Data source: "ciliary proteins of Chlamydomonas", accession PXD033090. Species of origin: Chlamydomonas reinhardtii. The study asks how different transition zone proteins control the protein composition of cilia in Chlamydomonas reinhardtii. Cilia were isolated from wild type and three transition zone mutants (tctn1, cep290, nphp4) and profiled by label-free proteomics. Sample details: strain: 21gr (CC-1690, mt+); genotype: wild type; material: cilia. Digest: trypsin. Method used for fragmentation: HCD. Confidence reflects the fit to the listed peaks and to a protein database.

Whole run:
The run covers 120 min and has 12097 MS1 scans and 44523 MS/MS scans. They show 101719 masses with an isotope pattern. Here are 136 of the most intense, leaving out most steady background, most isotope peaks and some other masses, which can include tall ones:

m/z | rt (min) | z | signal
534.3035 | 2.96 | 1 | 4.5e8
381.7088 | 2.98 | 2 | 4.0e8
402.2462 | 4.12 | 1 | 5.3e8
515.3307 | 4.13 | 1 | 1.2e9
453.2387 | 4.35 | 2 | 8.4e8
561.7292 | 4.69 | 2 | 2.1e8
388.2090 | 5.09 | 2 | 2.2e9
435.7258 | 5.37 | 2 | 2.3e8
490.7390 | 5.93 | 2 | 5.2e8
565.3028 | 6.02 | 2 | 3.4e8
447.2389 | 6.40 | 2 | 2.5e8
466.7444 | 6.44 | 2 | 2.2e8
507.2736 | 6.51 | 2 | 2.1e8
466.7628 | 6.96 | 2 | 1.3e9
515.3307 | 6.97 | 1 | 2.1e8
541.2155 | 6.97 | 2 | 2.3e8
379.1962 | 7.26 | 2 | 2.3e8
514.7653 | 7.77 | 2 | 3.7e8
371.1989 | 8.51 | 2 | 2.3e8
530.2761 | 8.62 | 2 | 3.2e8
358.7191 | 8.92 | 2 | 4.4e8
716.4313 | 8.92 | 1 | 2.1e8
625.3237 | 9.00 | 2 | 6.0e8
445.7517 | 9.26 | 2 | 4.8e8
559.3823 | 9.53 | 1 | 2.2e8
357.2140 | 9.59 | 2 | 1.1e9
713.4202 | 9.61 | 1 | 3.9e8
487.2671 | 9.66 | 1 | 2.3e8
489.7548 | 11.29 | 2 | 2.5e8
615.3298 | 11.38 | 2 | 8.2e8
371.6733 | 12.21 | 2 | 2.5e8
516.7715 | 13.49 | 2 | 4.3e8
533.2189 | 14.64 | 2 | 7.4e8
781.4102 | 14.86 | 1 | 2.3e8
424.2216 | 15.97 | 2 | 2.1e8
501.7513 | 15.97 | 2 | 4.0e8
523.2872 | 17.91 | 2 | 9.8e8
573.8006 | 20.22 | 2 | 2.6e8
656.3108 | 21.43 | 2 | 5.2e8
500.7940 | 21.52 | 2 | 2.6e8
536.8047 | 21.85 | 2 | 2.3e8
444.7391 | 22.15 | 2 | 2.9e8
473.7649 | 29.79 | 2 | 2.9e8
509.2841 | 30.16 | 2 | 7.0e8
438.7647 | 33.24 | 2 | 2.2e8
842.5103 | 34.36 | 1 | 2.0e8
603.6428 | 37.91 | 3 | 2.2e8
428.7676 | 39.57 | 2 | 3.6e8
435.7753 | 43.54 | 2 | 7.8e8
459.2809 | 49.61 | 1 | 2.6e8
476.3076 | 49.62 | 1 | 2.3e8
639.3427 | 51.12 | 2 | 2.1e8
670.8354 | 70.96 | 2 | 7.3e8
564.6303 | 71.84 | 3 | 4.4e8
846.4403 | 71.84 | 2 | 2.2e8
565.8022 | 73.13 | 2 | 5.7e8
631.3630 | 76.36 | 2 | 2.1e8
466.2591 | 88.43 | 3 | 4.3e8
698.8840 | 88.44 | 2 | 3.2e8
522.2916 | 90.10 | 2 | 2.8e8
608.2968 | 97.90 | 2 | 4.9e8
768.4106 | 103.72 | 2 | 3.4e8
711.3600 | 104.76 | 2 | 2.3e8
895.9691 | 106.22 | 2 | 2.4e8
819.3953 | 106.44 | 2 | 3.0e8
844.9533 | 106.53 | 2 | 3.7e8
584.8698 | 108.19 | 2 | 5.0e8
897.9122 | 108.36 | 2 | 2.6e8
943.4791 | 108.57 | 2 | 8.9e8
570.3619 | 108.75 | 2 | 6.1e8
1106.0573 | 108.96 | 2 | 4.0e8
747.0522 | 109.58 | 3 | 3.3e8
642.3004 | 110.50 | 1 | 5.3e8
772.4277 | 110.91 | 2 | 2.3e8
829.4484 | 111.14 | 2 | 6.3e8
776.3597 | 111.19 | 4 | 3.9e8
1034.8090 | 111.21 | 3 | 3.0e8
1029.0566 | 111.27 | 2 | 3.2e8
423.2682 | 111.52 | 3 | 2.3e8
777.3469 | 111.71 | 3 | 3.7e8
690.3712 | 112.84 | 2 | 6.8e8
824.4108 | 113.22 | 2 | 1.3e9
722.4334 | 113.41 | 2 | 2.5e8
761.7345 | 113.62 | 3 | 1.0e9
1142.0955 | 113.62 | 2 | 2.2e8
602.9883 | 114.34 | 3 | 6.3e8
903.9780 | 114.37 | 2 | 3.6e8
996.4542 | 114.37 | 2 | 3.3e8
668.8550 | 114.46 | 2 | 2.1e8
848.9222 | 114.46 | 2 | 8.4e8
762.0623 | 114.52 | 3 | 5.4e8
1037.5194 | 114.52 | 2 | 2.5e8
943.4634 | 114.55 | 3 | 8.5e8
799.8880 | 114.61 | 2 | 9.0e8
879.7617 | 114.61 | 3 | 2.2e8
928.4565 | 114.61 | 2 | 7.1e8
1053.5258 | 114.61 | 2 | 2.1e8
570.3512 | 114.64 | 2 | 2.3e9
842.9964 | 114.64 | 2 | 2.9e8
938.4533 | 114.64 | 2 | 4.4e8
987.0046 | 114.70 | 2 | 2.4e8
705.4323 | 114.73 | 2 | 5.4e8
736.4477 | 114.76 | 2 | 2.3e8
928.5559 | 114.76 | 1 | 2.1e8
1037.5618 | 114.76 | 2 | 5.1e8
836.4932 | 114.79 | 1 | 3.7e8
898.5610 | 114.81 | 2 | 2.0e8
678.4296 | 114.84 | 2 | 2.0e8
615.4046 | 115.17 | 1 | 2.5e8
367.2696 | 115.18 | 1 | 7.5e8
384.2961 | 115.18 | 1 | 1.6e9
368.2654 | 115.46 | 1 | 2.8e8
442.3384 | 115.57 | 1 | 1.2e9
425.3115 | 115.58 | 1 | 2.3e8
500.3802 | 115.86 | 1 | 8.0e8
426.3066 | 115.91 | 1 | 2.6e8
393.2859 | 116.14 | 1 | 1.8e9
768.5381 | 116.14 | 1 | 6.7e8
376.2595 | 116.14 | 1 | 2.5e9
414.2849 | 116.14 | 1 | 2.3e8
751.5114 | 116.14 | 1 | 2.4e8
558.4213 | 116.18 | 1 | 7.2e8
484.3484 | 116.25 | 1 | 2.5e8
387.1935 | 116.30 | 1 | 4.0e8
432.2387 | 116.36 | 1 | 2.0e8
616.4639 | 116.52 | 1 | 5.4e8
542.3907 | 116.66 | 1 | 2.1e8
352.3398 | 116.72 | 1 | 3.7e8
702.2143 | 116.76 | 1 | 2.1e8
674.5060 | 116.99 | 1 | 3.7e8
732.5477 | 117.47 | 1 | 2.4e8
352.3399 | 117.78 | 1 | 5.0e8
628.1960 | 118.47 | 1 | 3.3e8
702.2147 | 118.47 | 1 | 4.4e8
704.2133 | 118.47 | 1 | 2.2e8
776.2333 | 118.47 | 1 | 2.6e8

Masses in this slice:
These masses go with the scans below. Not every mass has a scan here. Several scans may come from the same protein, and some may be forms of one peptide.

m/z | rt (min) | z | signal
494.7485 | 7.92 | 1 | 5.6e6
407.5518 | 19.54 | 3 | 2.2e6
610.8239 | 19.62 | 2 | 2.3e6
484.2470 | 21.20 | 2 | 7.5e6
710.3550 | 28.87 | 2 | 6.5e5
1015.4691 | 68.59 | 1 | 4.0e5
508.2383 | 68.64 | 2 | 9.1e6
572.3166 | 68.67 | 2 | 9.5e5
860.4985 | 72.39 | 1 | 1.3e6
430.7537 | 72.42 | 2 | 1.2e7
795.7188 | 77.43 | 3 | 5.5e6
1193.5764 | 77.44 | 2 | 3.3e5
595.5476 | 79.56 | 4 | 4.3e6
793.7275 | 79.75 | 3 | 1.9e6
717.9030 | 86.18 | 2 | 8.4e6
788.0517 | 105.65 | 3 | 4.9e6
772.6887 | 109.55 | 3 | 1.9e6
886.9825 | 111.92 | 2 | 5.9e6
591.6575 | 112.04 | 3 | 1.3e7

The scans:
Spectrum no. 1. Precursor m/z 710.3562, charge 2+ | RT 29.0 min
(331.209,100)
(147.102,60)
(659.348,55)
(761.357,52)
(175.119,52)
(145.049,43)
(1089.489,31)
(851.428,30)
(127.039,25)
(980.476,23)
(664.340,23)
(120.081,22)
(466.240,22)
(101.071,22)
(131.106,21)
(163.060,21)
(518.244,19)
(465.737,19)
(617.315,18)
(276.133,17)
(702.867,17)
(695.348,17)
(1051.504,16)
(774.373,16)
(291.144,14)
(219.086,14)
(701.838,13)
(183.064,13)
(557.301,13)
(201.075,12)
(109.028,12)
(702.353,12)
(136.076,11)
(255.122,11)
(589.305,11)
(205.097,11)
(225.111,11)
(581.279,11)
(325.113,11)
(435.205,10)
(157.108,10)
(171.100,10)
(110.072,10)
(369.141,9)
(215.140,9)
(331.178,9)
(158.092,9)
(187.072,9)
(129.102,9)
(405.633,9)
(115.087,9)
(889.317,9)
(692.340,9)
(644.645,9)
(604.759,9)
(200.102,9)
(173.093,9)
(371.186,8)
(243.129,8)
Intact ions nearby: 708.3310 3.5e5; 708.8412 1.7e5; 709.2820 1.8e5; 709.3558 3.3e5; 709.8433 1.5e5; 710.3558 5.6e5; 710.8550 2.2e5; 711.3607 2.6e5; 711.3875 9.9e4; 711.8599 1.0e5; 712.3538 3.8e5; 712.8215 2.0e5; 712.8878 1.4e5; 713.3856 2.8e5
Annotation: y(1) +R = 175.12 | y(3) +GV = 331.21 | y(7) = 659.35 | y(8) +N(+0.98) = 774.37 | y(9)++ +R = 465.74 | b(2) +FG = 205.10 | b(3) +A = 276.13 | b(7) = 761.36 | b(11) = 1089.49 | y(1)-H2O = 157.11 | y(1)-NH3 = 158.09 | p-NH3++ = 701.84 | imm(F) = 120.08 | y(9)++ isotope = 466.24
Peptide call: FGAVDRN(+0.98)GVGDGVR (prob. 99%)

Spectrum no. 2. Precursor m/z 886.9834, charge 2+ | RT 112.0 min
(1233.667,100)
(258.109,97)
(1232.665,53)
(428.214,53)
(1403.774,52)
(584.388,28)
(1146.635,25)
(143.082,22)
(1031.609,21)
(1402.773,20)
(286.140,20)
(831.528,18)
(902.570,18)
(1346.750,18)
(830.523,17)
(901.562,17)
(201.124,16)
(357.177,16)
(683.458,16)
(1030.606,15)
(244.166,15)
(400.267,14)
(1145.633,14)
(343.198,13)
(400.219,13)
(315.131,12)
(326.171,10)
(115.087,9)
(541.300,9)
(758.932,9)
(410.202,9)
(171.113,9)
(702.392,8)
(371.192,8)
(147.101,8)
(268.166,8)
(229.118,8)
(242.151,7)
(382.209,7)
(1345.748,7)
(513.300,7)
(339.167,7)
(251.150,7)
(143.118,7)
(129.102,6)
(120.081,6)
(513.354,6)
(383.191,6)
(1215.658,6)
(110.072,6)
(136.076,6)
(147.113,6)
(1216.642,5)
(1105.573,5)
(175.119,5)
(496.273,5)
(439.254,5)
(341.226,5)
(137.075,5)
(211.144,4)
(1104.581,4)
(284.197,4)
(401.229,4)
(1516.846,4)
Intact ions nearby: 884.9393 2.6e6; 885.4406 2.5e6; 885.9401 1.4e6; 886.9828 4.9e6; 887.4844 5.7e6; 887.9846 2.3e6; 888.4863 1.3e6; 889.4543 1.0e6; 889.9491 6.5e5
Annotation: y(1) +K = 147.11 | y(2) +P = 244.17 | y(3) +R = 400.27 | y(4) +L = 513.35 | y(5) +A = 584.39 | y(6) +V = 683.46 | y(7) +F = 830.52 | y(8) +A = 901.56 | y(9) +E = 1030.61 | y(10) +D = 1145.63 | y(11) +S = 1232.67 | y(12) +I = 1345.75 | y(13) +G = 1402.77 | b(2) +AA = 143.08 | b(3) +D = 258.11 | b(4) +L = 371.19 | b(5) +G = 428.21 | b(6) +I = 541.30 | y(1)-H2O = 129.10 | b(5)-H2O = 410.20 | a(2) = 115.09 | a(4) = 343.20 | a(5) = 400.22 | internal LG-CO = 143.12 | internal LG = 171.11 | internal IS = 201.12 | internal DL = 229.12 | internal LGI = 284.20 | internal DLG = 286.14 | internal ADLG = 357.18 | imm(F) = 120.08 | y(7) isotope = 831.53 | y(8) isotope = 902.57
Peptide call: AADLGISDEAFVALRPK (prob. 99%)

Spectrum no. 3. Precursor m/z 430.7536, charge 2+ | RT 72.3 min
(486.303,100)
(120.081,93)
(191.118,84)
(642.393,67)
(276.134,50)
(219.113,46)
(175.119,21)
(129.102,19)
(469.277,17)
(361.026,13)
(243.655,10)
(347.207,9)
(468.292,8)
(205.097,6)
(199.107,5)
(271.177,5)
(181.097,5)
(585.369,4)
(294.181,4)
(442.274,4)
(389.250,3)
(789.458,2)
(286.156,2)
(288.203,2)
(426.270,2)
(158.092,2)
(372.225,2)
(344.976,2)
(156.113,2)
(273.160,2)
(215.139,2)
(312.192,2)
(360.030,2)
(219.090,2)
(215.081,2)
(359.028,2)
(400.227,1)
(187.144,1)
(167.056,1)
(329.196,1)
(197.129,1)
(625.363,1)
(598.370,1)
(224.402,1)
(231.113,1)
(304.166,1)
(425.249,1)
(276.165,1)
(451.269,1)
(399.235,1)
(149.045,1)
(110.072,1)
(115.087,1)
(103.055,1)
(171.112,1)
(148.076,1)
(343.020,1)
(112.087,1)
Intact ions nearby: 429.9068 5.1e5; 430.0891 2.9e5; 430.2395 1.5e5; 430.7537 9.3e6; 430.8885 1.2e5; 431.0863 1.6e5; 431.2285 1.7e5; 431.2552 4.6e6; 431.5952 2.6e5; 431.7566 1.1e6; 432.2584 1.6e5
Annotation: y(1) +R = 175.12 | y(2) +I = 288.20 | y(3) +T = 389.25 | y(4) +P = 486.30 | y(4)++ = 243.66 | y(5) +V = 585.37 | y(6) +G = 642.39 | y(7) +F = 789.46 | b(2) +AF = 219.11 | b(3) +G = 276.13 | y(1)-NH3 = 158.09 | y(2)-NH3 = 271.18 | y(3)-NH3 = 372.23 | y(4)-H2O = 468.29 | y(4)-NH3 = 469.28 | y(6)-NH3 = 625.36 | a(2) = 191.12 | internal PT-CO = 171.11 | internal PT-H2O = 181.10 | internal TI-CO = 187.14 | internal VP = 197.13 | internal PT = 199.11 | internal FG = 205.10 | internal TI = 215.14 | internal PTI-H2O = 294.18 | internal FGV = 304.17 | internal PTI = 312.19 | imm(R-NH3) = 112.09 | imm(F) = 120.08
Peptide call: AFGVPTIR (prob. 99%)

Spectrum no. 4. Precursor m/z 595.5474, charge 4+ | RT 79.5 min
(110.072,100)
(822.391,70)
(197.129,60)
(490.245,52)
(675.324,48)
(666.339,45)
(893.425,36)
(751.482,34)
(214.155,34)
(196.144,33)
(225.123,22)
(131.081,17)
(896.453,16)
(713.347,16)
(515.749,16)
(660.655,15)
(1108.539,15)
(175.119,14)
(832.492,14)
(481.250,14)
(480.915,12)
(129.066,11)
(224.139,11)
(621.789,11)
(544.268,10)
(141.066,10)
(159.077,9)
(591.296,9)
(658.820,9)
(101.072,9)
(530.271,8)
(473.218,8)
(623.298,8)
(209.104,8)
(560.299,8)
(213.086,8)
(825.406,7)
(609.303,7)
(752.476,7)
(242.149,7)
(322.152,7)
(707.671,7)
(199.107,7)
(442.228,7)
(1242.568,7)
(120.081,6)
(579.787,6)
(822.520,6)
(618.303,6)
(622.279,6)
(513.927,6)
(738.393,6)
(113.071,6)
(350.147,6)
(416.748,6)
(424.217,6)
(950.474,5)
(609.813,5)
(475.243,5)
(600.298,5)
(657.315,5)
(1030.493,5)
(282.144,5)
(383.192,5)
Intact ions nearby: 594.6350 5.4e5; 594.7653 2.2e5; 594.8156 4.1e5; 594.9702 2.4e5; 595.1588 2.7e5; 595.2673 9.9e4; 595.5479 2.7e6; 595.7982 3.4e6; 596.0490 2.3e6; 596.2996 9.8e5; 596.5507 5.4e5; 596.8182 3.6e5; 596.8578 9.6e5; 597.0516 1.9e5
Annotation: y(1) +R = 175.12 | y(4) +PSM = 490.25 | y(5) +Q = 618.30 | y(6) +G = 675.32 | y(7) +F = 822.39 | y(8) +A = 893.43 | y(9) +H = 1030.49 | y(9)++ = 515.75 | y(11) +PD = 1242.57 | y(11)++ = 621.79 | y(12)++ +A = 657.32 | y(18)+++ = 660.66 | y(20)+++ +GT = 713.35 | b(2) +QL = 242.15 | y(4)-NH3 = 473.22 | y(5)-H2O = 600.30 | b(2)-H2O = 224.14 | b(2)-NH3 = 225.12 | b(3)-NH3 = 282.14 | b(4)-NH3 = 383.19 | b(11)-H2O++ = 560.30 | b(13)-H2O++ = 666.34 | a(1) = 101.07 | a(2) = 214.16 | p-NH3++++ = 591.30 | internal GT-CO = 131.08 | internal GT-H2O = 141.07 | internal GT = 159.08 | internal HA = 209.10 | internal PD = 213.09 | internal PDH = 350.15 | imm(H) = 110.07 | imm(F) = 120.08
Peptide call: QLGTGDRPQLAPDHAFGQPSMR (prob. 99%)

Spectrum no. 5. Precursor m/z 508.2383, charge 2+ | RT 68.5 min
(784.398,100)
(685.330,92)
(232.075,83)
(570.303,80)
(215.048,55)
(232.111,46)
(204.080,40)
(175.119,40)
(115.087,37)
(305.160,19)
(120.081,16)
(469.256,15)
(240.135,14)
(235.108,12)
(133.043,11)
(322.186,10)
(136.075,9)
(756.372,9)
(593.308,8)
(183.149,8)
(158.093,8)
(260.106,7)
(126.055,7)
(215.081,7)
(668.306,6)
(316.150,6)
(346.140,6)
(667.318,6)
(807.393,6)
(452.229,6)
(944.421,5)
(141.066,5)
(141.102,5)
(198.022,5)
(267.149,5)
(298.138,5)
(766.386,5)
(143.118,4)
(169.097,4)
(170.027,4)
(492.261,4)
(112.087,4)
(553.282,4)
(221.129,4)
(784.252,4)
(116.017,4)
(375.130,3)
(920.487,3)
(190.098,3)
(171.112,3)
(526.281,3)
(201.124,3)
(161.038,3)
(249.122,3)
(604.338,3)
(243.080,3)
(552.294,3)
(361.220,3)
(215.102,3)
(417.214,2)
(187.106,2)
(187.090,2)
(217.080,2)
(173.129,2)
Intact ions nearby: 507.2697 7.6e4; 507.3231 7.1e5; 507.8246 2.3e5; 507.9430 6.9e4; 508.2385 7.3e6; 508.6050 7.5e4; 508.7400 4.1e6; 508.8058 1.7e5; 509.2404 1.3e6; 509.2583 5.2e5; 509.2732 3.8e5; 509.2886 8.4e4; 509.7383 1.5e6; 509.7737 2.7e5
Annotation: y(1) +R = 175.12 | y(2) +F = 322.19 | y(3) +F = 469.26 | y(4) +T = 570.30 | y(5) +D = 685.33 | y(6) +V = 784.40 | y(7) +C(+57.02) = 944.42 | b(2) +AC(+57.02) = 232.08 | y(1)-NH3 = 158.09 | y(2)-NH3 = 305.16 | y(3)-NH3 = 452.23 | y(4)-H2O = 552.29 | y(4)-NH3 = 553.28 | y(5)-H2O = 667.32 | y(5)-NH3 = 668.31 | y(6)-H2O = 766.39 | a(2) = 204.08 | internal VD-CO = 187.11 | internal VD = 215.10 | internal DT = 217.08 | internal TF-CO = 221.13 | internal C(+57.02)V-CO = 232.11 | internal TF = 249.12 | internal C(+57.02)V = 260.11 | internal VDT-H2O = 298.14 | internal VDT = 316.15 | internal C(+57.02)VD = 375.13 | imm(R-NH3) = 112.09 | imm(F) = 120.08 | imm(C(cam)) = 133.04
Peptide call: AC(+57.02)VDTFFR (prob. 99%)

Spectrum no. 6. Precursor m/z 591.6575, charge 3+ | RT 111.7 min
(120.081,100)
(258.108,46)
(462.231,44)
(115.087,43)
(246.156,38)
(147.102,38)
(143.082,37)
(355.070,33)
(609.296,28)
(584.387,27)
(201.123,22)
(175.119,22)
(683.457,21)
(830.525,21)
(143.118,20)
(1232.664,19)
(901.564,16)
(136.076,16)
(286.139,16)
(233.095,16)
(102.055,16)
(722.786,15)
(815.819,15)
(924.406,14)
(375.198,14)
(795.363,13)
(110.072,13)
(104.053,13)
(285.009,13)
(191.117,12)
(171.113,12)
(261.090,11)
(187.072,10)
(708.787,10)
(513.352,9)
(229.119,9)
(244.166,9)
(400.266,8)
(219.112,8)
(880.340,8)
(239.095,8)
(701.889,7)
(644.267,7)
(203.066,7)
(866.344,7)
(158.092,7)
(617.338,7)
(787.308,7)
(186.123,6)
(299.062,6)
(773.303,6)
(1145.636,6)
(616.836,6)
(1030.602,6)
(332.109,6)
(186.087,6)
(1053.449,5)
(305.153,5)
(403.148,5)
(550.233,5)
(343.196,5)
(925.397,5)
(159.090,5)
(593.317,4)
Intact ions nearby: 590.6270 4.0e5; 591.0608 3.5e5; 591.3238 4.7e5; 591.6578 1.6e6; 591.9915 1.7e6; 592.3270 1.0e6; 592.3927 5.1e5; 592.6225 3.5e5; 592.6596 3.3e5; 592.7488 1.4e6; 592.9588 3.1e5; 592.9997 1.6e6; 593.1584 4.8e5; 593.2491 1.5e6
Same neutral mass as scan 2, in a different charge state and at about the same time. Recurring here: scan 2's y(4), y(5), y(6), y(7), y(8), y(9), y(10) and y(11).
Annotation: y(2) +PK = 244.17 | y(3) +R = 400.27 | y(4) +L = 513.35 | y(5) +A = 584.39 | y(6) +V = 683.46 | y(7) +F = 830.53 | y(8) +A = 901.56 | y(9) +E = 1030.60 | y(10) +D = 1145.64 | y(11) +S = 1232.66 | y(11)++ = 616.84 | y(13)++ +GI = 701.89 | b(2) +AA = 143.08 | b(3) +D = 258.11 | a(2) = 115.09 | internal DLG = 286.14 | internal SDE = 332.11 | internal SDEA = 403.15 | imm(E) = 102.06 | imm(F) = 120.08 | y(11)++ isotope = 617.34
Peptide call: AADLGISDEAFVALRPK (prob. 99%)

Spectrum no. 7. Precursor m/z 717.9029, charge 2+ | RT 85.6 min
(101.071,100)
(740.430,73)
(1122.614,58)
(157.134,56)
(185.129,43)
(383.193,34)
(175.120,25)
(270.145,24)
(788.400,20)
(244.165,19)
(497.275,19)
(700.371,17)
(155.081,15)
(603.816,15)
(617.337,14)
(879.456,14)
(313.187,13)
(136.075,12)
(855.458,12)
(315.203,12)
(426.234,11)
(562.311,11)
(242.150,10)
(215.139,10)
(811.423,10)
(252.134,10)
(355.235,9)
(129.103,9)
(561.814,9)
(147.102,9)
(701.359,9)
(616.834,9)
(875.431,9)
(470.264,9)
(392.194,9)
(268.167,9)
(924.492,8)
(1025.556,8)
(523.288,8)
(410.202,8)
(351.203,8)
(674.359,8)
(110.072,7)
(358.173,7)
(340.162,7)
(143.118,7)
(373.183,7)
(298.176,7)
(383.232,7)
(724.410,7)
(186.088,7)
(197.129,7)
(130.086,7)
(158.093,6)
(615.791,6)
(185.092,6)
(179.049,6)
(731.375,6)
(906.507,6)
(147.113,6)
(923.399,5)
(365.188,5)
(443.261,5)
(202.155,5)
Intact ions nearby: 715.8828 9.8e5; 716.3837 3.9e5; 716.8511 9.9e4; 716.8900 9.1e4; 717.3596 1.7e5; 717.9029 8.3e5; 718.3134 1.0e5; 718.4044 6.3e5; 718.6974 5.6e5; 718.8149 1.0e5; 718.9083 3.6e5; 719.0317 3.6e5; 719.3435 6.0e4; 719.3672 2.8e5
Annotation: y(1) +K = 147.11 | y(2) +P = 244.17 | y(3) +A = 315.20 | y(4) +Q = 443.26 | y(7) +PSL = 740.43 | y(8) +D = 855.46 | y(10) +GL = 1025.56 | y(11) +P = 1122.61 | y(11)++ = 561.81 | b(2) +AL = 185.13 | b(3) +Q = 313.19 | b(9) = 879.46 | y(1)-H2O = 129.10 | y(1)-NH3 = 130.09 | y(3)-NH3 = 298.18 | y(4)-NH3 = 426.23 | y(12)-H2O++ = 616.83 | a(2) = 157.13 | internal PG = 155.08 | internal PS = 185.09 | internal LQ = 242.15 | internal PGL = 268.17 | internal PGLD = 383.19 | imm(Q) = 101.07 | y(11)++ isotope = 562.31
Peptide call: ALQPGLDPSLQAPK (prob. 99%)

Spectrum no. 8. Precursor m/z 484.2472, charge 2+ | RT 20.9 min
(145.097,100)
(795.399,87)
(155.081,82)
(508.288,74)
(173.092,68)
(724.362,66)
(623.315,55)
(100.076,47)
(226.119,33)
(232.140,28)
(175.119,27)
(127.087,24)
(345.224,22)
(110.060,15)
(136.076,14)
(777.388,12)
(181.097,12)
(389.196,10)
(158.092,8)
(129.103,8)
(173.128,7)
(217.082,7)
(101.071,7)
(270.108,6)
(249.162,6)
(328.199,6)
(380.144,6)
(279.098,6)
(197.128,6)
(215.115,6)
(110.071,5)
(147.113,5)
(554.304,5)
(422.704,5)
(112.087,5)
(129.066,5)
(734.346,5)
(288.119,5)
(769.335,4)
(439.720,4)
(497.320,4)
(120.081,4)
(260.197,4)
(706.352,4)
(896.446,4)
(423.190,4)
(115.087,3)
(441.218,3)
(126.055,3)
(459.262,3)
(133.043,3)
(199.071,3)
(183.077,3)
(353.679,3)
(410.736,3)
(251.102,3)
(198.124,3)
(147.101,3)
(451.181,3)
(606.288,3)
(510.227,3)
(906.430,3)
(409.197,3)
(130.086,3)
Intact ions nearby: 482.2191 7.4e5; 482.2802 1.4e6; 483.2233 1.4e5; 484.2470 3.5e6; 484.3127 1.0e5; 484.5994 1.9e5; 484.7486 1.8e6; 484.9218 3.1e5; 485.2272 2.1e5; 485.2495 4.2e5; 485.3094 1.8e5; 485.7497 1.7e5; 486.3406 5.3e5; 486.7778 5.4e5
Annotation: y(1) +R = 175.12 | y(2) +G = 232.14 | y(3) +L = 345.22 | y(4) +Y = 508.29 | y(5) +D = 623.32 | y(6) +T = 724.36 | y(7) +A = 795.40 | y(8) +T = 896.45 | b(2) +AT = 173.09 | y(1)-NH3 = 158.09 | y(2)-NH3 = 215.12 | y(3)-NH3 = 328.20 | y(5)-NH3 = 606.29 | y(6)-H2O = 706.35 | y(6)-H2O++ = 353.68 | y(7)-H2O = 777.39 | y(7)-H2O++ = 389.20 | y(8)-H2O++ = 439.72 | b(2)-H2O = 155.08 | b(3)-H2O = 226.12 | a(2) = 145.10 | internal TD-H2O = 199.07 | internal TD = 217.08 | internal DY-CO = 251.10 | internal ATD-H2O = 270.11 | internal DY = 279.10 | internal ATD = 288.12 | internal TDY = 380.14 | internal ATDY = 451.18 | imm(R-NH3) = 112.09 | imm(Y) = 136.08
Peptide call: ATATDYLGR (prob. 99%)

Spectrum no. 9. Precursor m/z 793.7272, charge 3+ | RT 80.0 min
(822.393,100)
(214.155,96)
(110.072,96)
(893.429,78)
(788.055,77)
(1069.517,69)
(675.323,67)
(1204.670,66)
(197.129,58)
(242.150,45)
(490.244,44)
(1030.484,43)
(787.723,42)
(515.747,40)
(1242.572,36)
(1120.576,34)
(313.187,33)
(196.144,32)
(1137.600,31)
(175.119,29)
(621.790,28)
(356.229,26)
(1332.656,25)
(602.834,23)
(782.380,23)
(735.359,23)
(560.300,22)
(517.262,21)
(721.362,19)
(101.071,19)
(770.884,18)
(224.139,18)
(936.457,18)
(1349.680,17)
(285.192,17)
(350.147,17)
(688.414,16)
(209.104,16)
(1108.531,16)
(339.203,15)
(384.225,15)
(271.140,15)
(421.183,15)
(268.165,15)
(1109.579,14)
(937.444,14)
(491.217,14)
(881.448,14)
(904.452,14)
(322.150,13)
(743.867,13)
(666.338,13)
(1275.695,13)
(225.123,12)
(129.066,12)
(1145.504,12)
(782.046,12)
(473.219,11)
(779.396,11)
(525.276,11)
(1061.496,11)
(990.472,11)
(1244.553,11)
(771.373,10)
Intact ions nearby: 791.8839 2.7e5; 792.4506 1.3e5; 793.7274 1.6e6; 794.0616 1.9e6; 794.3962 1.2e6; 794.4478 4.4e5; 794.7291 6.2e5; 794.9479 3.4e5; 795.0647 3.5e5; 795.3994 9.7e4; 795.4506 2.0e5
Same neutral mass as scan 4, in a different charge state and at about the same time. Recurring here: that scan's y(4), y(6), y(7), y(8), y(9), y(9)++, y(11) and y(11)++.
Annotation: y(1) +R = 175.12 | y(4) +PSM = 490.24 | y(6) +GQ = 675.32 | y(7) +F = 822.39 | y(8) +A = 893.43 | y(9) +H = 1030.48 | y(9)++ = 515.75 | y(10) +D = 1145.50 | y(11) +P = 1242.57 | y(11)++ = 621.79 | y(16)++ = 904.45 | y(18)++ +GD = 990.47 | y(20)++ +GT = 1069.52 | b(2) +QL = 242.15 | b(11) = 1137.60 | b(13) +PD = 1349.68 | b(14)++ +H = 743.87 | b(15)++ +A = 779.40 | b(17)++ +FG = 881.45 | y(4)-NH3 = 473.22 | b(2)-H2O = 224.14 | b(2)-NH3 = 225.12 | b(9)-NH3 = 936.46 | b(10)-NH3++ = 525.28 | b(11)-NH3 = 1120.58 | b(11)-H2O++ = 560.30 | b(13)-NH3 = 1332.66 | b(13)-H2O++ = 666.34 | b(14)-NH3++ = 735.36 | b(15)-NH3++ = 770.88 | a(1) = 101.07 | a(2) = 214.16 | p-H2O+++ = 787.72 | p-NH3+++ = 788.06 | internal HA = 209.10 | internal PQL = 339.20 | internal PDH = 350.15 | internal APDH = 421.18 | imm(H) = 110.07
Peptide call: QLGTGDRPQLAPDHAFGQPSMR (prob. 99%)
Likely also present: AGLAAPLLVQHPDTGK/2 at m/z 794.45, with b(2) = 129.07 | b(4) = 313.19 | b(5) = 384.23 | y(5) = 517.26 | y(7) = 782.38 | y(11) = 1204.67

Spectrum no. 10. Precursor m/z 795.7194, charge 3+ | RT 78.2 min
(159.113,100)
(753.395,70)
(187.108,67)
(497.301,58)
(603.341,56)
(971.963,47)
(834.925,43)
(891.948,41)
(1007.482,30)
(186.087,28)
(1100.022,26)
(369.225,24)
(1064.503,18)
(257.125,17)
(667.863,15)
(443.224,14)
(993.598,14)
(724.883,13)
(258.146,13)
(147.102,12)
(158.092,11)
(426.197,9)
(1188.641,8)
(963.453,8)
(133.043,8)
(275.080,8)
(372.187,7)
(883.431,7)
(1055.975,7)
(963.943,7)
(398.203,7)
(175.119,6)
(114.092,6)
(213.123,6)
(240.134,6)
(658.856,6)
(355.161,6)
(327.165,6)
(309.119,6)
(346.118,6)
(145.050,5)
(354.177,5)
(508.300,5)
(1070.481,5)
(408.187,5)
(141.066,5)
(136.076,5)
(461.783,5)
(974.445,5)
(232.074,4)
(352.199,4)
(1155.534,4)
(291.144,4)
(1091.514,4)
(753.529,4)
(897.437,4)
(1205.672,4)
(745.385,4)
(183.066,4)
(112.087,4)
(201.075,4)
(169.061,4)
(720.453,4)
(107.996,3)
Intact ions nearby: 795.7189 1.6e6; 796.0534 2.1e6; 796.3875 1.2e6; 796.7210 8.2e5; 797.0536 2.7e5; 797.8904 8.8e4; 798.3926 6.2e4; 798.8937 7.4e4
Annotation: y(1) +R = 175.12 | y(3) +PP = 369.23 | y(8)++ = 461.78 | y(9) +A = 993.60 | y(9)++ = 497.30 | y(11) +PD = 1205.67 | y(11)++ = 603.34 | y(12)++ +E = 667.86 | y(13)++ +N = 724.88 | y(14)++ +G = 753.40 | y(15)++ +Y = 834.93 | y(16)++ +N = 891.95 | y(17)++ +C(+57.02) = 971.96 | y(18)++ +A = 1007.48 | y(19)++ +N = 1064.50 | y(20)++ +A = 1100.02 | b(2) +SV = 187.11 | b(3) +A = 258.15 | b(4) +N = 372.19 | b(5) +A = 443.22 | y(1)-NH3 = 158.09 | y(3)-NH3 = 352.20 | y(4)-NH3 = 508.30 | y(6)-NH3 = 720.45 | y(11)-NH3 = 1188.64 | y(12)-H2O++ = 658.86 | y(16)-NH3++ = 883.43 | y(17)-NH3++ = 963.45 | y(20)-NH3++ = 1091.51 | b(3)-H2O = 240.13 | b(4)-H2O = 354.18 | b(4)-NH3 = 355.16 | b(5)-NH3 = 426.20 | a(2) = 159.11 | internal AN = 186.09 | internal AC(+57.02) = 232.07 | internal ANA = 257.13 | internal C(+57.02)N = 275.08 | internal NAC(+57.02) = 346.12 | imm(R-NH3) = 112.09 | imm(C(cam)) = 133.04 | imm(Y) = 136.08
Peptide call: SVANAC(+57.02)NYGNEPDAGQVLRPPR (prob. 99%)

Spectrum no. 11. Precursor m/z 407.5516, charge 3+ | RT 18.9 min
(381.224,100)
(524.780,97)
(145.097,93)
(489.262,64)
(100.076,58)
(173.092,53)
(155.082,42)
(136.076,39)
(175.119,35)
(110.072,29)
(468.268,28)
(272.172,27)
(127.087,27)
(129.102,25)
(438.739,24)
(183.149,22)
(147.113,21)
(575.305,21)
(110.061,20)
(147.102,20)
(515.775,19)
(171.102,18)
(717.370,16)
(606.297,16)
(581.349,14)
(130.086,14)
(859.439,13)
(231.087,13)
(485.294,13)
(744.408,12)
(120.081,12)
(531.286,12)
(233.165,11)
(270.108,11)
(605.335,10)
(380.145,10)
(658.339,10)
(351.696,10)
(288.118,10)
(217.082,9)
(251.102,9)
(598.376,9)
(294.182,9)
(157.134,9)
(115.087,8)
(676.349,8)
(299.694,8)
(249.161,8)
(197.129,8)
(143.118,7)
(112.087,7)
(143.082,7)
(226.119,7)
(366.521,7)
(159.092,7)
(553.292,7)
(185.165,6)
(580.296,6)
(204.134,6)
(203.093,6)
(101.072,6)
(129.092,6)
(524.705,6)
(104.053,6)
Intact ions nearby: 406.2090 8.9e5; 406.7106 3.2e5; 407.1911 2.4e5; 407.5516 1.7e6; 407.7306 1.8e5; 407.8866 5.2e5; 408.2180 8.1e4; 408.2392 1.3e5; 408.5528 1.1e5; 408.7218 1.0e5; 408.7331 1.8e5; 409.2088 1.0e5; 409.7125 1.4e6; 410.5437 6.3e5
Relative to scan 8, the neutral mass is about 253.15 Da heavier. Recurring here: scan 8's b(2) and y(1). Shifted by that mass: that scan's y(2) to 485.29 (y(4) here), y(3) to 598.38 (y(5) here).
Annotation: y(1) +R = 175.12 | y(2) +P = 272.17 | y(4) +GR = 485.29 | y(5) +L = 598.38 | y(5)++ = 299.69 | y(6)++ +Y = 381.22 | y(7)++ +D = 438.74 | y(8)++ +T = 489.26 | y(9)++ +A = 524.78 | y(10)++ +T = 575.31 | b(2) +AT = 173.09 | y(4)-NH3 = 468.27 | y(5)-NH3 = 581.35 | y(7)-NH3 = 859.44 | y(9)-H2O++ = 515.78 | b(2)-H2O = 155.08 | b(3)-H2O = 226.12 | a(2) = 145.10 | internal TD = 217.08 | internal ATD-H2O = 270.11 | internal ATD = 288.12 | internal TDY = 380.15 | imm(R-NH3) = 112.09 | imm(Y) = 136.08
Peptide call: ATATDYLGRPR (prob. 99%)

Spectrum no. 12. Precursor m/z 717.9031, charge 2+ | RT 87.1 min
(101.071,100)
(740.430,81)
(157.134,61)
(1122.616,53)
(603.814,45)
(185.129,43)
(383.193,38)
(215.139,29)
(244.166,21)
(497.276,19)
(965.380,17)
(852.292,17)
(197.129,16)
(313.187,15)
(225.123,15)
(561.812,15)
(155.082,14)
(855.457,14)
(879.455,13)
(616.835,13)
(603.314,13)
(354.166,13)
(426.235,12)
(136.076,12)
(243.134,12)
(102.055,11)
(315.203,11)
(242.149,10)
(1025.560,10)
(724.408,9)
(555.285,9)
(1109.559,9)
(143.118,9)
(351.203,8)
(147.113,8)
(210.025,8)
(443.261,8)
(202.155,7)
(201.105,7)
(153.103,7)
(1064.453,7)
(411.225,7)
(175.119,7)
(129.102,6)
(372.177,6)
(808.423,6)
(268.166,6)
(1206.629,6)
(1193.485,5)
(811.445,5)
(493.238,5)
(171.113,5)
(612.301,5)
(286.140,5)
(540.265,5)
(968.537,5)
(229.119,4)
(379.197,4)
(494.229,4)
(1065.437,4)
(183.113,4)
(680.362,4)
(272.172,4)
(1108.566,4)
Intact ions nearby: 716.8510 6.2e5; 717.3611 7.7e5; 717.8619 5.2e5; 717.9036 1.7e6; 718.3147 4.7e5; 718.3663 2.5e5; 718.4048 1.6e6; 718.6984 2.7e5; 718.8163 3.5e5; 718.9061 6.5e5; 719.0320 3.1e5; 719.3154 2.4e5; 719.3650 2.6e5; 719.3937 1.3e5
Same precursor as scan 7, but 2 min later. Recurring here: scan 7's y(2), y(3), y(4), y(7), y(8), y(10), y(11) and y(11)++.
Annotation: y(1) +K = 147.11 | y(2) +P = 244.17 | y(3) +A = 315.20 | y(4) +Q = 443.26 | y(7) +PSL = 740.43 | y(8) +D = 855.46 | y(9) +L = 968.54 | y(10) +G = 1025.56 | y(11) +P = 1122.62 | y(11)++ = 561.81 | b(2) +AL = 185.13 | b(3) +Q = 313.19 | b(9) = 879.46 | y(1)-H2O = 129.10 | y(4)-NH3 = 426.24 | y(12)-H2O++ = 616.84 | a(2) = 157.13 | internal GL-CO = 143.12 | internal PG = 155.08 | internal GL = 171.11 | internal LD = 229.12 | internal LQ = 242.15 | internal PGL = 268.17 | internal GLD = 286.14 | internal PGLD = 383.19 | internal PSLQA = 497.28 | imm(Q) = 101.07
Peptide call: ALQPGLDPSLQAPK (prob. 99%)

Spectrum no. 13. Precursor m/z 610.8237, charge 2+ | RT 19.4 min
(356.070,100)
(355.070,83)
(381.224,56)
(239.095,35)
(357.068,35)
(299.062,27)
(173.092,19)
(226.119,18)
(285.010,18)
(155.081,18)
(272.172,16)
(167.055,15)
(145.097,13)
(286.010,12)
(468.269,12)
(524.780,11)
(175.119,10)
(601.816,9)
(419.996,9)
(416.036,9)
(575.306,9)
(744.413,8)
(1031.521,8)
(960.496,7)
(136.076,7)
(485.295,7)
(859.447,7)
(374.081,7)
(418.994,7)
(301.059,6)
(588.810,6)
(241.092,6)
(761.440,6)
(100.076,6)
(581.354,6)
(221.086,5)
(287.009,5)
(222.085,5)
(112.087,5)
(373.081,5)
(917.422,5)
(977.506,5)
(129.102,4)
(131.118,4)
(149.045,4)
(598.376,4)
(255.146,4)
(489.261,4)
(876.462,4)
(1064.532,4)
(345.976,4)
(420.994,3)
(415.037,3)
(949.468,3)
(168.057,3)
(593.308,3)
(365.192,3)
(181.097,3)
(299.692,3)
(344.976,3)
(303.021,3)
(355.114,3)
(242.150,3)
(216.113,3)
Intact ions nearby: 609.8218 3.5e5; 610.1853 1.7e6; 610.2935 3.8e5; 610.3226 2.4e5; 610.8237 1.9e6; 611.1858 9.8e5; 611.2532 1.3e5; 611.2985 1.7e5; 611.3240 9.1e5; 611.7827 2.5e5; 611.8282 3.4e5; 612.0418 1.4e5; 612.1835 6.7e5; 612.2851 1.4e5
The same neutral mass as scan 11, in a different charge state and at about the same time. Shared peaks include that scan's y(2), y(4), y(5), y(5)++, y(6)++, y(8)++, y(9)++ and y(10)++.
Annotation: y(1) +R = 175.12 | y(2) +P = 272.17 | y(4) +GR = 485.30 | y(5) +L = 598.38 | y(5)++ = 299.69 | y(6) +Y = 761.44 | y(6)++ = 381.22 | y(7) +D = 876.46 | y(8) +T = 977.51 | y(8)++ = 489.26 | y(9)++ +A = 524.78 | y(10)++ +T = 575.31 | b(2) +AT = 173.09 | b(9) = 949.47 | y(2)-NH3 = 255.15 | y(4)-NH3 = 468.27 | y(5)-NH3 = 581.35 | y(6)-NH3 = 744.41 | y(7)-NH3 = 859.45 | y(8)-NH3 = 960.50 | y(9)-NH3 = 1031.52 | b(2)-H2O = 155.08 | b(3)-H2O = 226.12 | a(2) = 145.10 | p-H2O++ = 601.82 | imm(R-NH3) = 112.09 | imm(Y) = 136.08
Peptide call: ATATDYLGRPR (prob. 99%)

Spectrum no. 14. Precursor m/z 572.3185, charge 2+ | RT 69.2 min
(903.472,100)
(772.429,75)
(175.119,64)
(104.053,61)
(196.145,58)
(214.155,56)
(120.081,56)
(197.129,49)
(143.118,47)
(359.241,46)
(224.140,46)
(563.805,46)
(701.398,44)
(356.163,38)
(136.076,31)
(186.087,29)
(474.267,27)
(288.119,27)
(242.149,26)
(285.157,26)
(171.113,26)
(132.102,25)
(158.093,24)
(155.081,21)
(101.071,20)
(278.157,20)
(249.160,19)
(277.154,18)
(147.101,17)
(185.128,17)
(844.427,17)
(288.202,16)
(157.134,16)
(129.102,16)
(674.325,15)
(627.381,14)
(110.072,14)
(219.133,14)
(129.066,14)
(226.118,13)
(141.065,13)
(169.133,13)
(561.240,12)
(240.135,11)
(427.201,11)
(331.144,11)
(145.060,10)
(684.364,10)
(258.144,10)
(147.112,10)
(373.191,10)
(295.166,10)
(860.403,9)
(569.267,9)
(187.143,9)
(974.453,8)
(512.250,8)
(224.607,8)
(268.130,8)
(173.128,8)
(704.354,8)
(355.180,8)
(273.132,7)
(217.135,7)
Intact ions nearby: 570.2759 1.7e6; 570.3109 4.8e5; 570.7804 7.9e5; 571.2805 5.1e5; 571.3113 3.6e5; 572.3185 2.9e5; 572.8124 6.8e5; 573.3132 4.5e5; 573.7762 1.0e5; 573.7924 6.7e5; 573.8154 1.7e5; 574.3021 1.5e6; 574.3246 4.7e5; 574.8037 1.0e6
Annotation: no assignments
Peptide call: no peptide assigned
Seems to contain ions of: QLMAQVDAIR/2 at m/z 572.81, with y(1) = 175.12 | b(2) = 242.15 | y(2) = 288.20 | y(3) = 359.24 | b(3) = 373.19 | y(4) = 474.27 | y(6) = 701.40 | y(7) = 772.43 | y(8) = 903.47

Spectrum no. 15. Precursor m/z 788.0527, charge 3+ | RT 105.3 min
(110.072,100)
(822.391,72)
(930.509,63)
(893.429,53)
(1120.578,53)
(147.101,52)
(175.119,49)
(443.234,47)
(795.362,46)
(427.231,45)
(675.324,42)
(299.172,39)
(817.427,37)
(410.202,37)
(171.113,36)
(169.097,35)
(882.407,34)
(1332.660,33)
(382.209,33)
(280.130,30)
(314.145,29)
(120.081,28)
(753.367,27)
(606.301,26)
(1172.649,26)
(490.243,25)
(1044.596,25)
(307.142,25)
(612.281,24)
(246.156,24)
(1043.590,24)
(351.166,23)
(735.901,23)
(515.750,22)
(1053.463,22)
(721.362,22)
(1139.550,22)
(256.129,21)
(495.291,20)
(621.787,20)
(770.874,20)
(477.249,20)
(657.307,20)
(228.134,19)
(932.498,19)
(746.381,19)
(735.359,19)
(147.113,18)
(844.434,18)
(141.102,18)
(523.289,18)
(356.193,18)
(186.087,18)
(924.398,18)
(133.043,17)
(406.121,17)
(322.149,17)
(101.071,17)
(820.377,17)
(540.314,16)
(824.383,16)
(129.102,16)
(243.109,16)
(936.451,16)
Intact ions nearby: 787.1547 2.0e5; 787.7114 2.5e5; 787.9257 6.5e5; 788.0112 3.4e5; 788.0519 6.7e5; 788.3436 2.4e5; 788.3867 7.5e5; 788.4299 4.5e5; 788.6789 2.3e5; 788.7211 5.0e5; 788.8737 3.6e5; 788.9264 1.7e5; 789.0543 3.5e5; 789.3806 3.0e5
Relative to scan 9, this peptide measures about 17.02 Da lighter. Recurring here: that scan's y(1), y(4), y(6), y(7), y(8), y(9)++ and y(11)++. Shifted by that mass, divided by the ion's charge: scan 9's b(11) to 1120.58, b(13) to 1332.66, b(14)++ to 735.36, b(15)++ to 770.87.
Annotation: y(1) +R = 175.12 | y(4) +PSM = 490.24 | y(6) +GQ = 675.32 | y(7) +F = 822.39 | y(8) +A = 893.43 | y(9)++ +H = 515.75 | y(11)++ +PD = 621.79 | y(12)++ +A = 657.31 | b(9) = 936.45 | b(11) +LA = 1120.58 | b(13) +PD = 1332.66 | b(14)++ +H = 735.36 | b(15)++ +A = 770.87 | imm(Q) = 101.07 | imm(H) = 110.07 | imm(F) = 120.08
Peptide call: (-17.03)-QLGTGDRPQLAPDHAFGQPSMR (prob. 90%)

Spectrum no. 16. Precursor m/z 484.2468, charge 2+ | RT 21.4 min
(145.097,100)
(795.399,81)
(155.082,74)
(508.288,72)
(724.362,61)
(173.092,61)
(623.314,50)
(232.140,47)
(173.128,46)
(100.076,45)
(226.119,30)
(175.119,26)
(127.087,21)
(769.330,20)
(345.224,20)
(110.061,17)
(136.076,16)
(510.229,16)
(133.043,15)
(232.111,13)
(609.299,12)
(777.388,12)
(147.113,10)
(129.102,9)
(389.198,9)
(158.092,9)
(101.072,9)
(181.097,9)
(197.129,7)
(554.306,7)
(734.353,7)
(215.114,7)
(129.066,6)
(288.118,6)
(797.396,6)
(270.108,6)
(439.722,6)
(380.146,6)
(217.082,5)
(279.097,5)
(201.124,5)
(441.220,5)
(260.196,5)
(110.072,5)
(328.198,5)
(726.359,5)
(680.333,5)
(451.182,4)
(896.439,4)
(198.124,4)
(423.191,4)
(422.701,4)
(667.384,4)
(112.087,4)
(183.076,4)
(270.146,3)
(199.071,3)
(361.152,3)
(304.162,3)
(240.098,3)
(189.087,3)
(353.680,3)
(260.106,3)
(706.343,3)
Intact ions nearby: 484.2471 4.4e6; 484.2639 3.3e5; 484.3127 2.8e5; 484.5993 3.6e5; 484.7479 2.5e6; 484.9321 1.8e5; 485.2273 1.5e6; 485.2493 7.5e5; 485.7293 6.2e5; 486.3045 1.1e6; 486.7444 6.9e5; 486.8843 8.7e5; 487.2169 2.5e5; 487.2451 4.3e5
Same precursor as scan 8. The peaks in common include scan 8's y(1), y(2), y(3), y(4), y(5), y(6), y(7) and y(8).
Annotation: y(1) +R = 175.12 | y(2) +G = 232.14 | y(3) +L = 345.22 | y(4) +Y = 508.29 | y(5) +D = 623.31 | y(6) +T = 724.36 | y(7) +A = 795.40 | y(8) +T = 896.44 | b(2) +AT = 173.09 | y(1)-NH3 = 158.09 | y(2)-NH3 = 215.11 | y(3)-NH3 = 328.20 | y(6)-H2O++ = 353.68 | y(7)-H2O = 777.39 | y(7)-H2O++ = 389.20 | y(8)-H2O++ = 439.72 | b(2)-H2O = 155.08 | b(3)-H2O = 226.12 | a(2) = 145.10 | internal TD-CO = 189.09 | internal TD-H2O = 199.07 | internal TD = 217.08 | internal ATD-H2O = 270.11 | internal DY = 279.10 | internal ATD = 288.12 | internal TDY = 380.15 | internal ATDY = 451.18 | imm(R-NH3) = 112.09 | imm(Y) = 136.08
Peptide call: ATATDYLGR (prob. 99%)

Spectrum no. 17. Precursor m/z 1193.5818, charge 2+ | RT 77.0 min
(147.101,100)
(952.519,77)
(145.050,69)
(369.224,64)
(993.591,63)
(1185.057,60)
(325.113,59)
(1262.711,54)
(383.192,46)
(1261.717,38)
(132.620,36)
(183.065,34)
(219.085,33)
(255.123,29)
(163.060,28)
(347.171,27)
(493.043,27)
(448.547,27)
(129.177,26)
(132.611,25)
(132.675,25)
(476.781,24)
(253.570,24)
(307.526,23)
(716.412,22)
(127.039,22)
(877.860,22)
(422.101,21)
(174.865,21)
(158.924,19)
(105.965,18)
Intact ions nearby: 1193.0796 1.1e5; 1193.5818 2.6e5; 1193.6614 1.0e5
Annotation: y(3) +PPR = 369.22 | y(9) = 993.59
Peptide call: SVANAC(+57.02)NYGNEPDAGQVLRPPR via the M+1 peak (prob. 60%)

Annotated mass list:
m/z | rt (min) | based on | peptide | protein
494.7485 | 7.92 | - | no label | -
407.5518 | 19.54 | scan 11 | ATATDYLGRPR | EFHB C-terminal EF-hand domain-containing protein (A0A2K3CNK8)
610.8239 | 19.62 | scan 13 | ATATDYLGRPR | EFHB C-terminal EF-hand domain-containing protein (A0A2K3CNK8)
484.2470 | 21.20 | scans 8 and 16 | ATATDYLGR | EFHB C-terminal EF-hand domain-containing protein (A0A2K3CNK8)
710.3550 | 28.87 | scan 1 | FGAVDRN(+0.98)GVGDGVR | EFHB C-terminal EF-hand domain-containing protein (A0A2K3CNK8)
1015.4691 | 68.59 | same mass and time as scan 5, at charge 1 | AC(+57.02)VDTFFR | EFHB C-terminal EF-hand domain-containing protein (A0A2K3CNK8)
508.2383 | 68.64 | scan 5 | AC(+57.02)VDTFFR | EFHB C-terminal EF-hand domain-containing protein (A0A2K3CNK8)
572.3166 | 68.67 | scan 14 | no label | -
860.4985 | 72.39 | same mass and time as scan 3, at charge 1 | AFGVPTIR | EFHB C-terminal EF-hand domain-containing protein (A0A2K3CNK8)
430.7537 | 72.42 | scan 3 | AFGVPTIR | EFHB C-terminal EF-hand domain-containing protein (A0A2K3CNK8)
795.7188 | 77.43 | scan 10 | SVANAC(+57.02)NYGNEPDAGQVLRPPR | EFHB C-terminal EF-hand domain-containing protein (A0A2K3CNK8)
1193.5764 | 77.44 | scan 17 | SVANAC(+57.02)NYGNEPDAGQVLRPPR via the M+1 peak (uncertain) | EFHB C-terminal EF-hand domain-containing protein (A0A2K3CNK8), if the peptide is right
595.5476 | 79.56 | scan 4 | QLGTGDRPQLAPDHAFGQPSMR | EFHB C-terminal EF-hand domain-containing protein (A0A2K3CNK8)
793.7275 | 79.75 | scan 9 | QLGTGDRPQLAPDHAFGQPSMR | EFHB C-terminal EF-hand domain-containing protein (A0A2K3CNK8)
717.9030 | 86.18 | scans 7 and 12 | ALQPGLDPSLQAPK | EFHB C-terminal EF-hand domain-containing protein (A0A2K3CNK8)
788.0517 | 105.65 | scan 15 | (-17.03)-QLGTGDRPQLAPDHAFGQPSMR | EFHB C-terminal EF-hand domain-containing protein (A0A2K3CNK8)
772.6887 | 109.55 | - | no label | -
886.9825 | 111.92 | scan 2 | AADLGISDEAFVALRPK | EFHB C-terminal EF-hand domain-containing protein (A0A2K3CNK8)
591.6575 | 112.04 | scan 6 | AADLGISDEAFVALRPK | EFHB C-terminal EF-hand domain-containing protein (A0A2K3CNK8)

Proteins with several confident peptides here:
- Scans 1, 2, 3, 4, 5, 6, 7, 8, 9, 10, 11, 12, 13, 15 and 16: 9 peptides of EFHB C-terminal EF-hand domain-containing protein (CHLRE_18g749947v5, A0A2K3CNK8). These scans cover residues 197-210, 212-225, 236-268, 314-321, 331-369 and 419-426 of its 442 residues. Scan 17 may belong here too.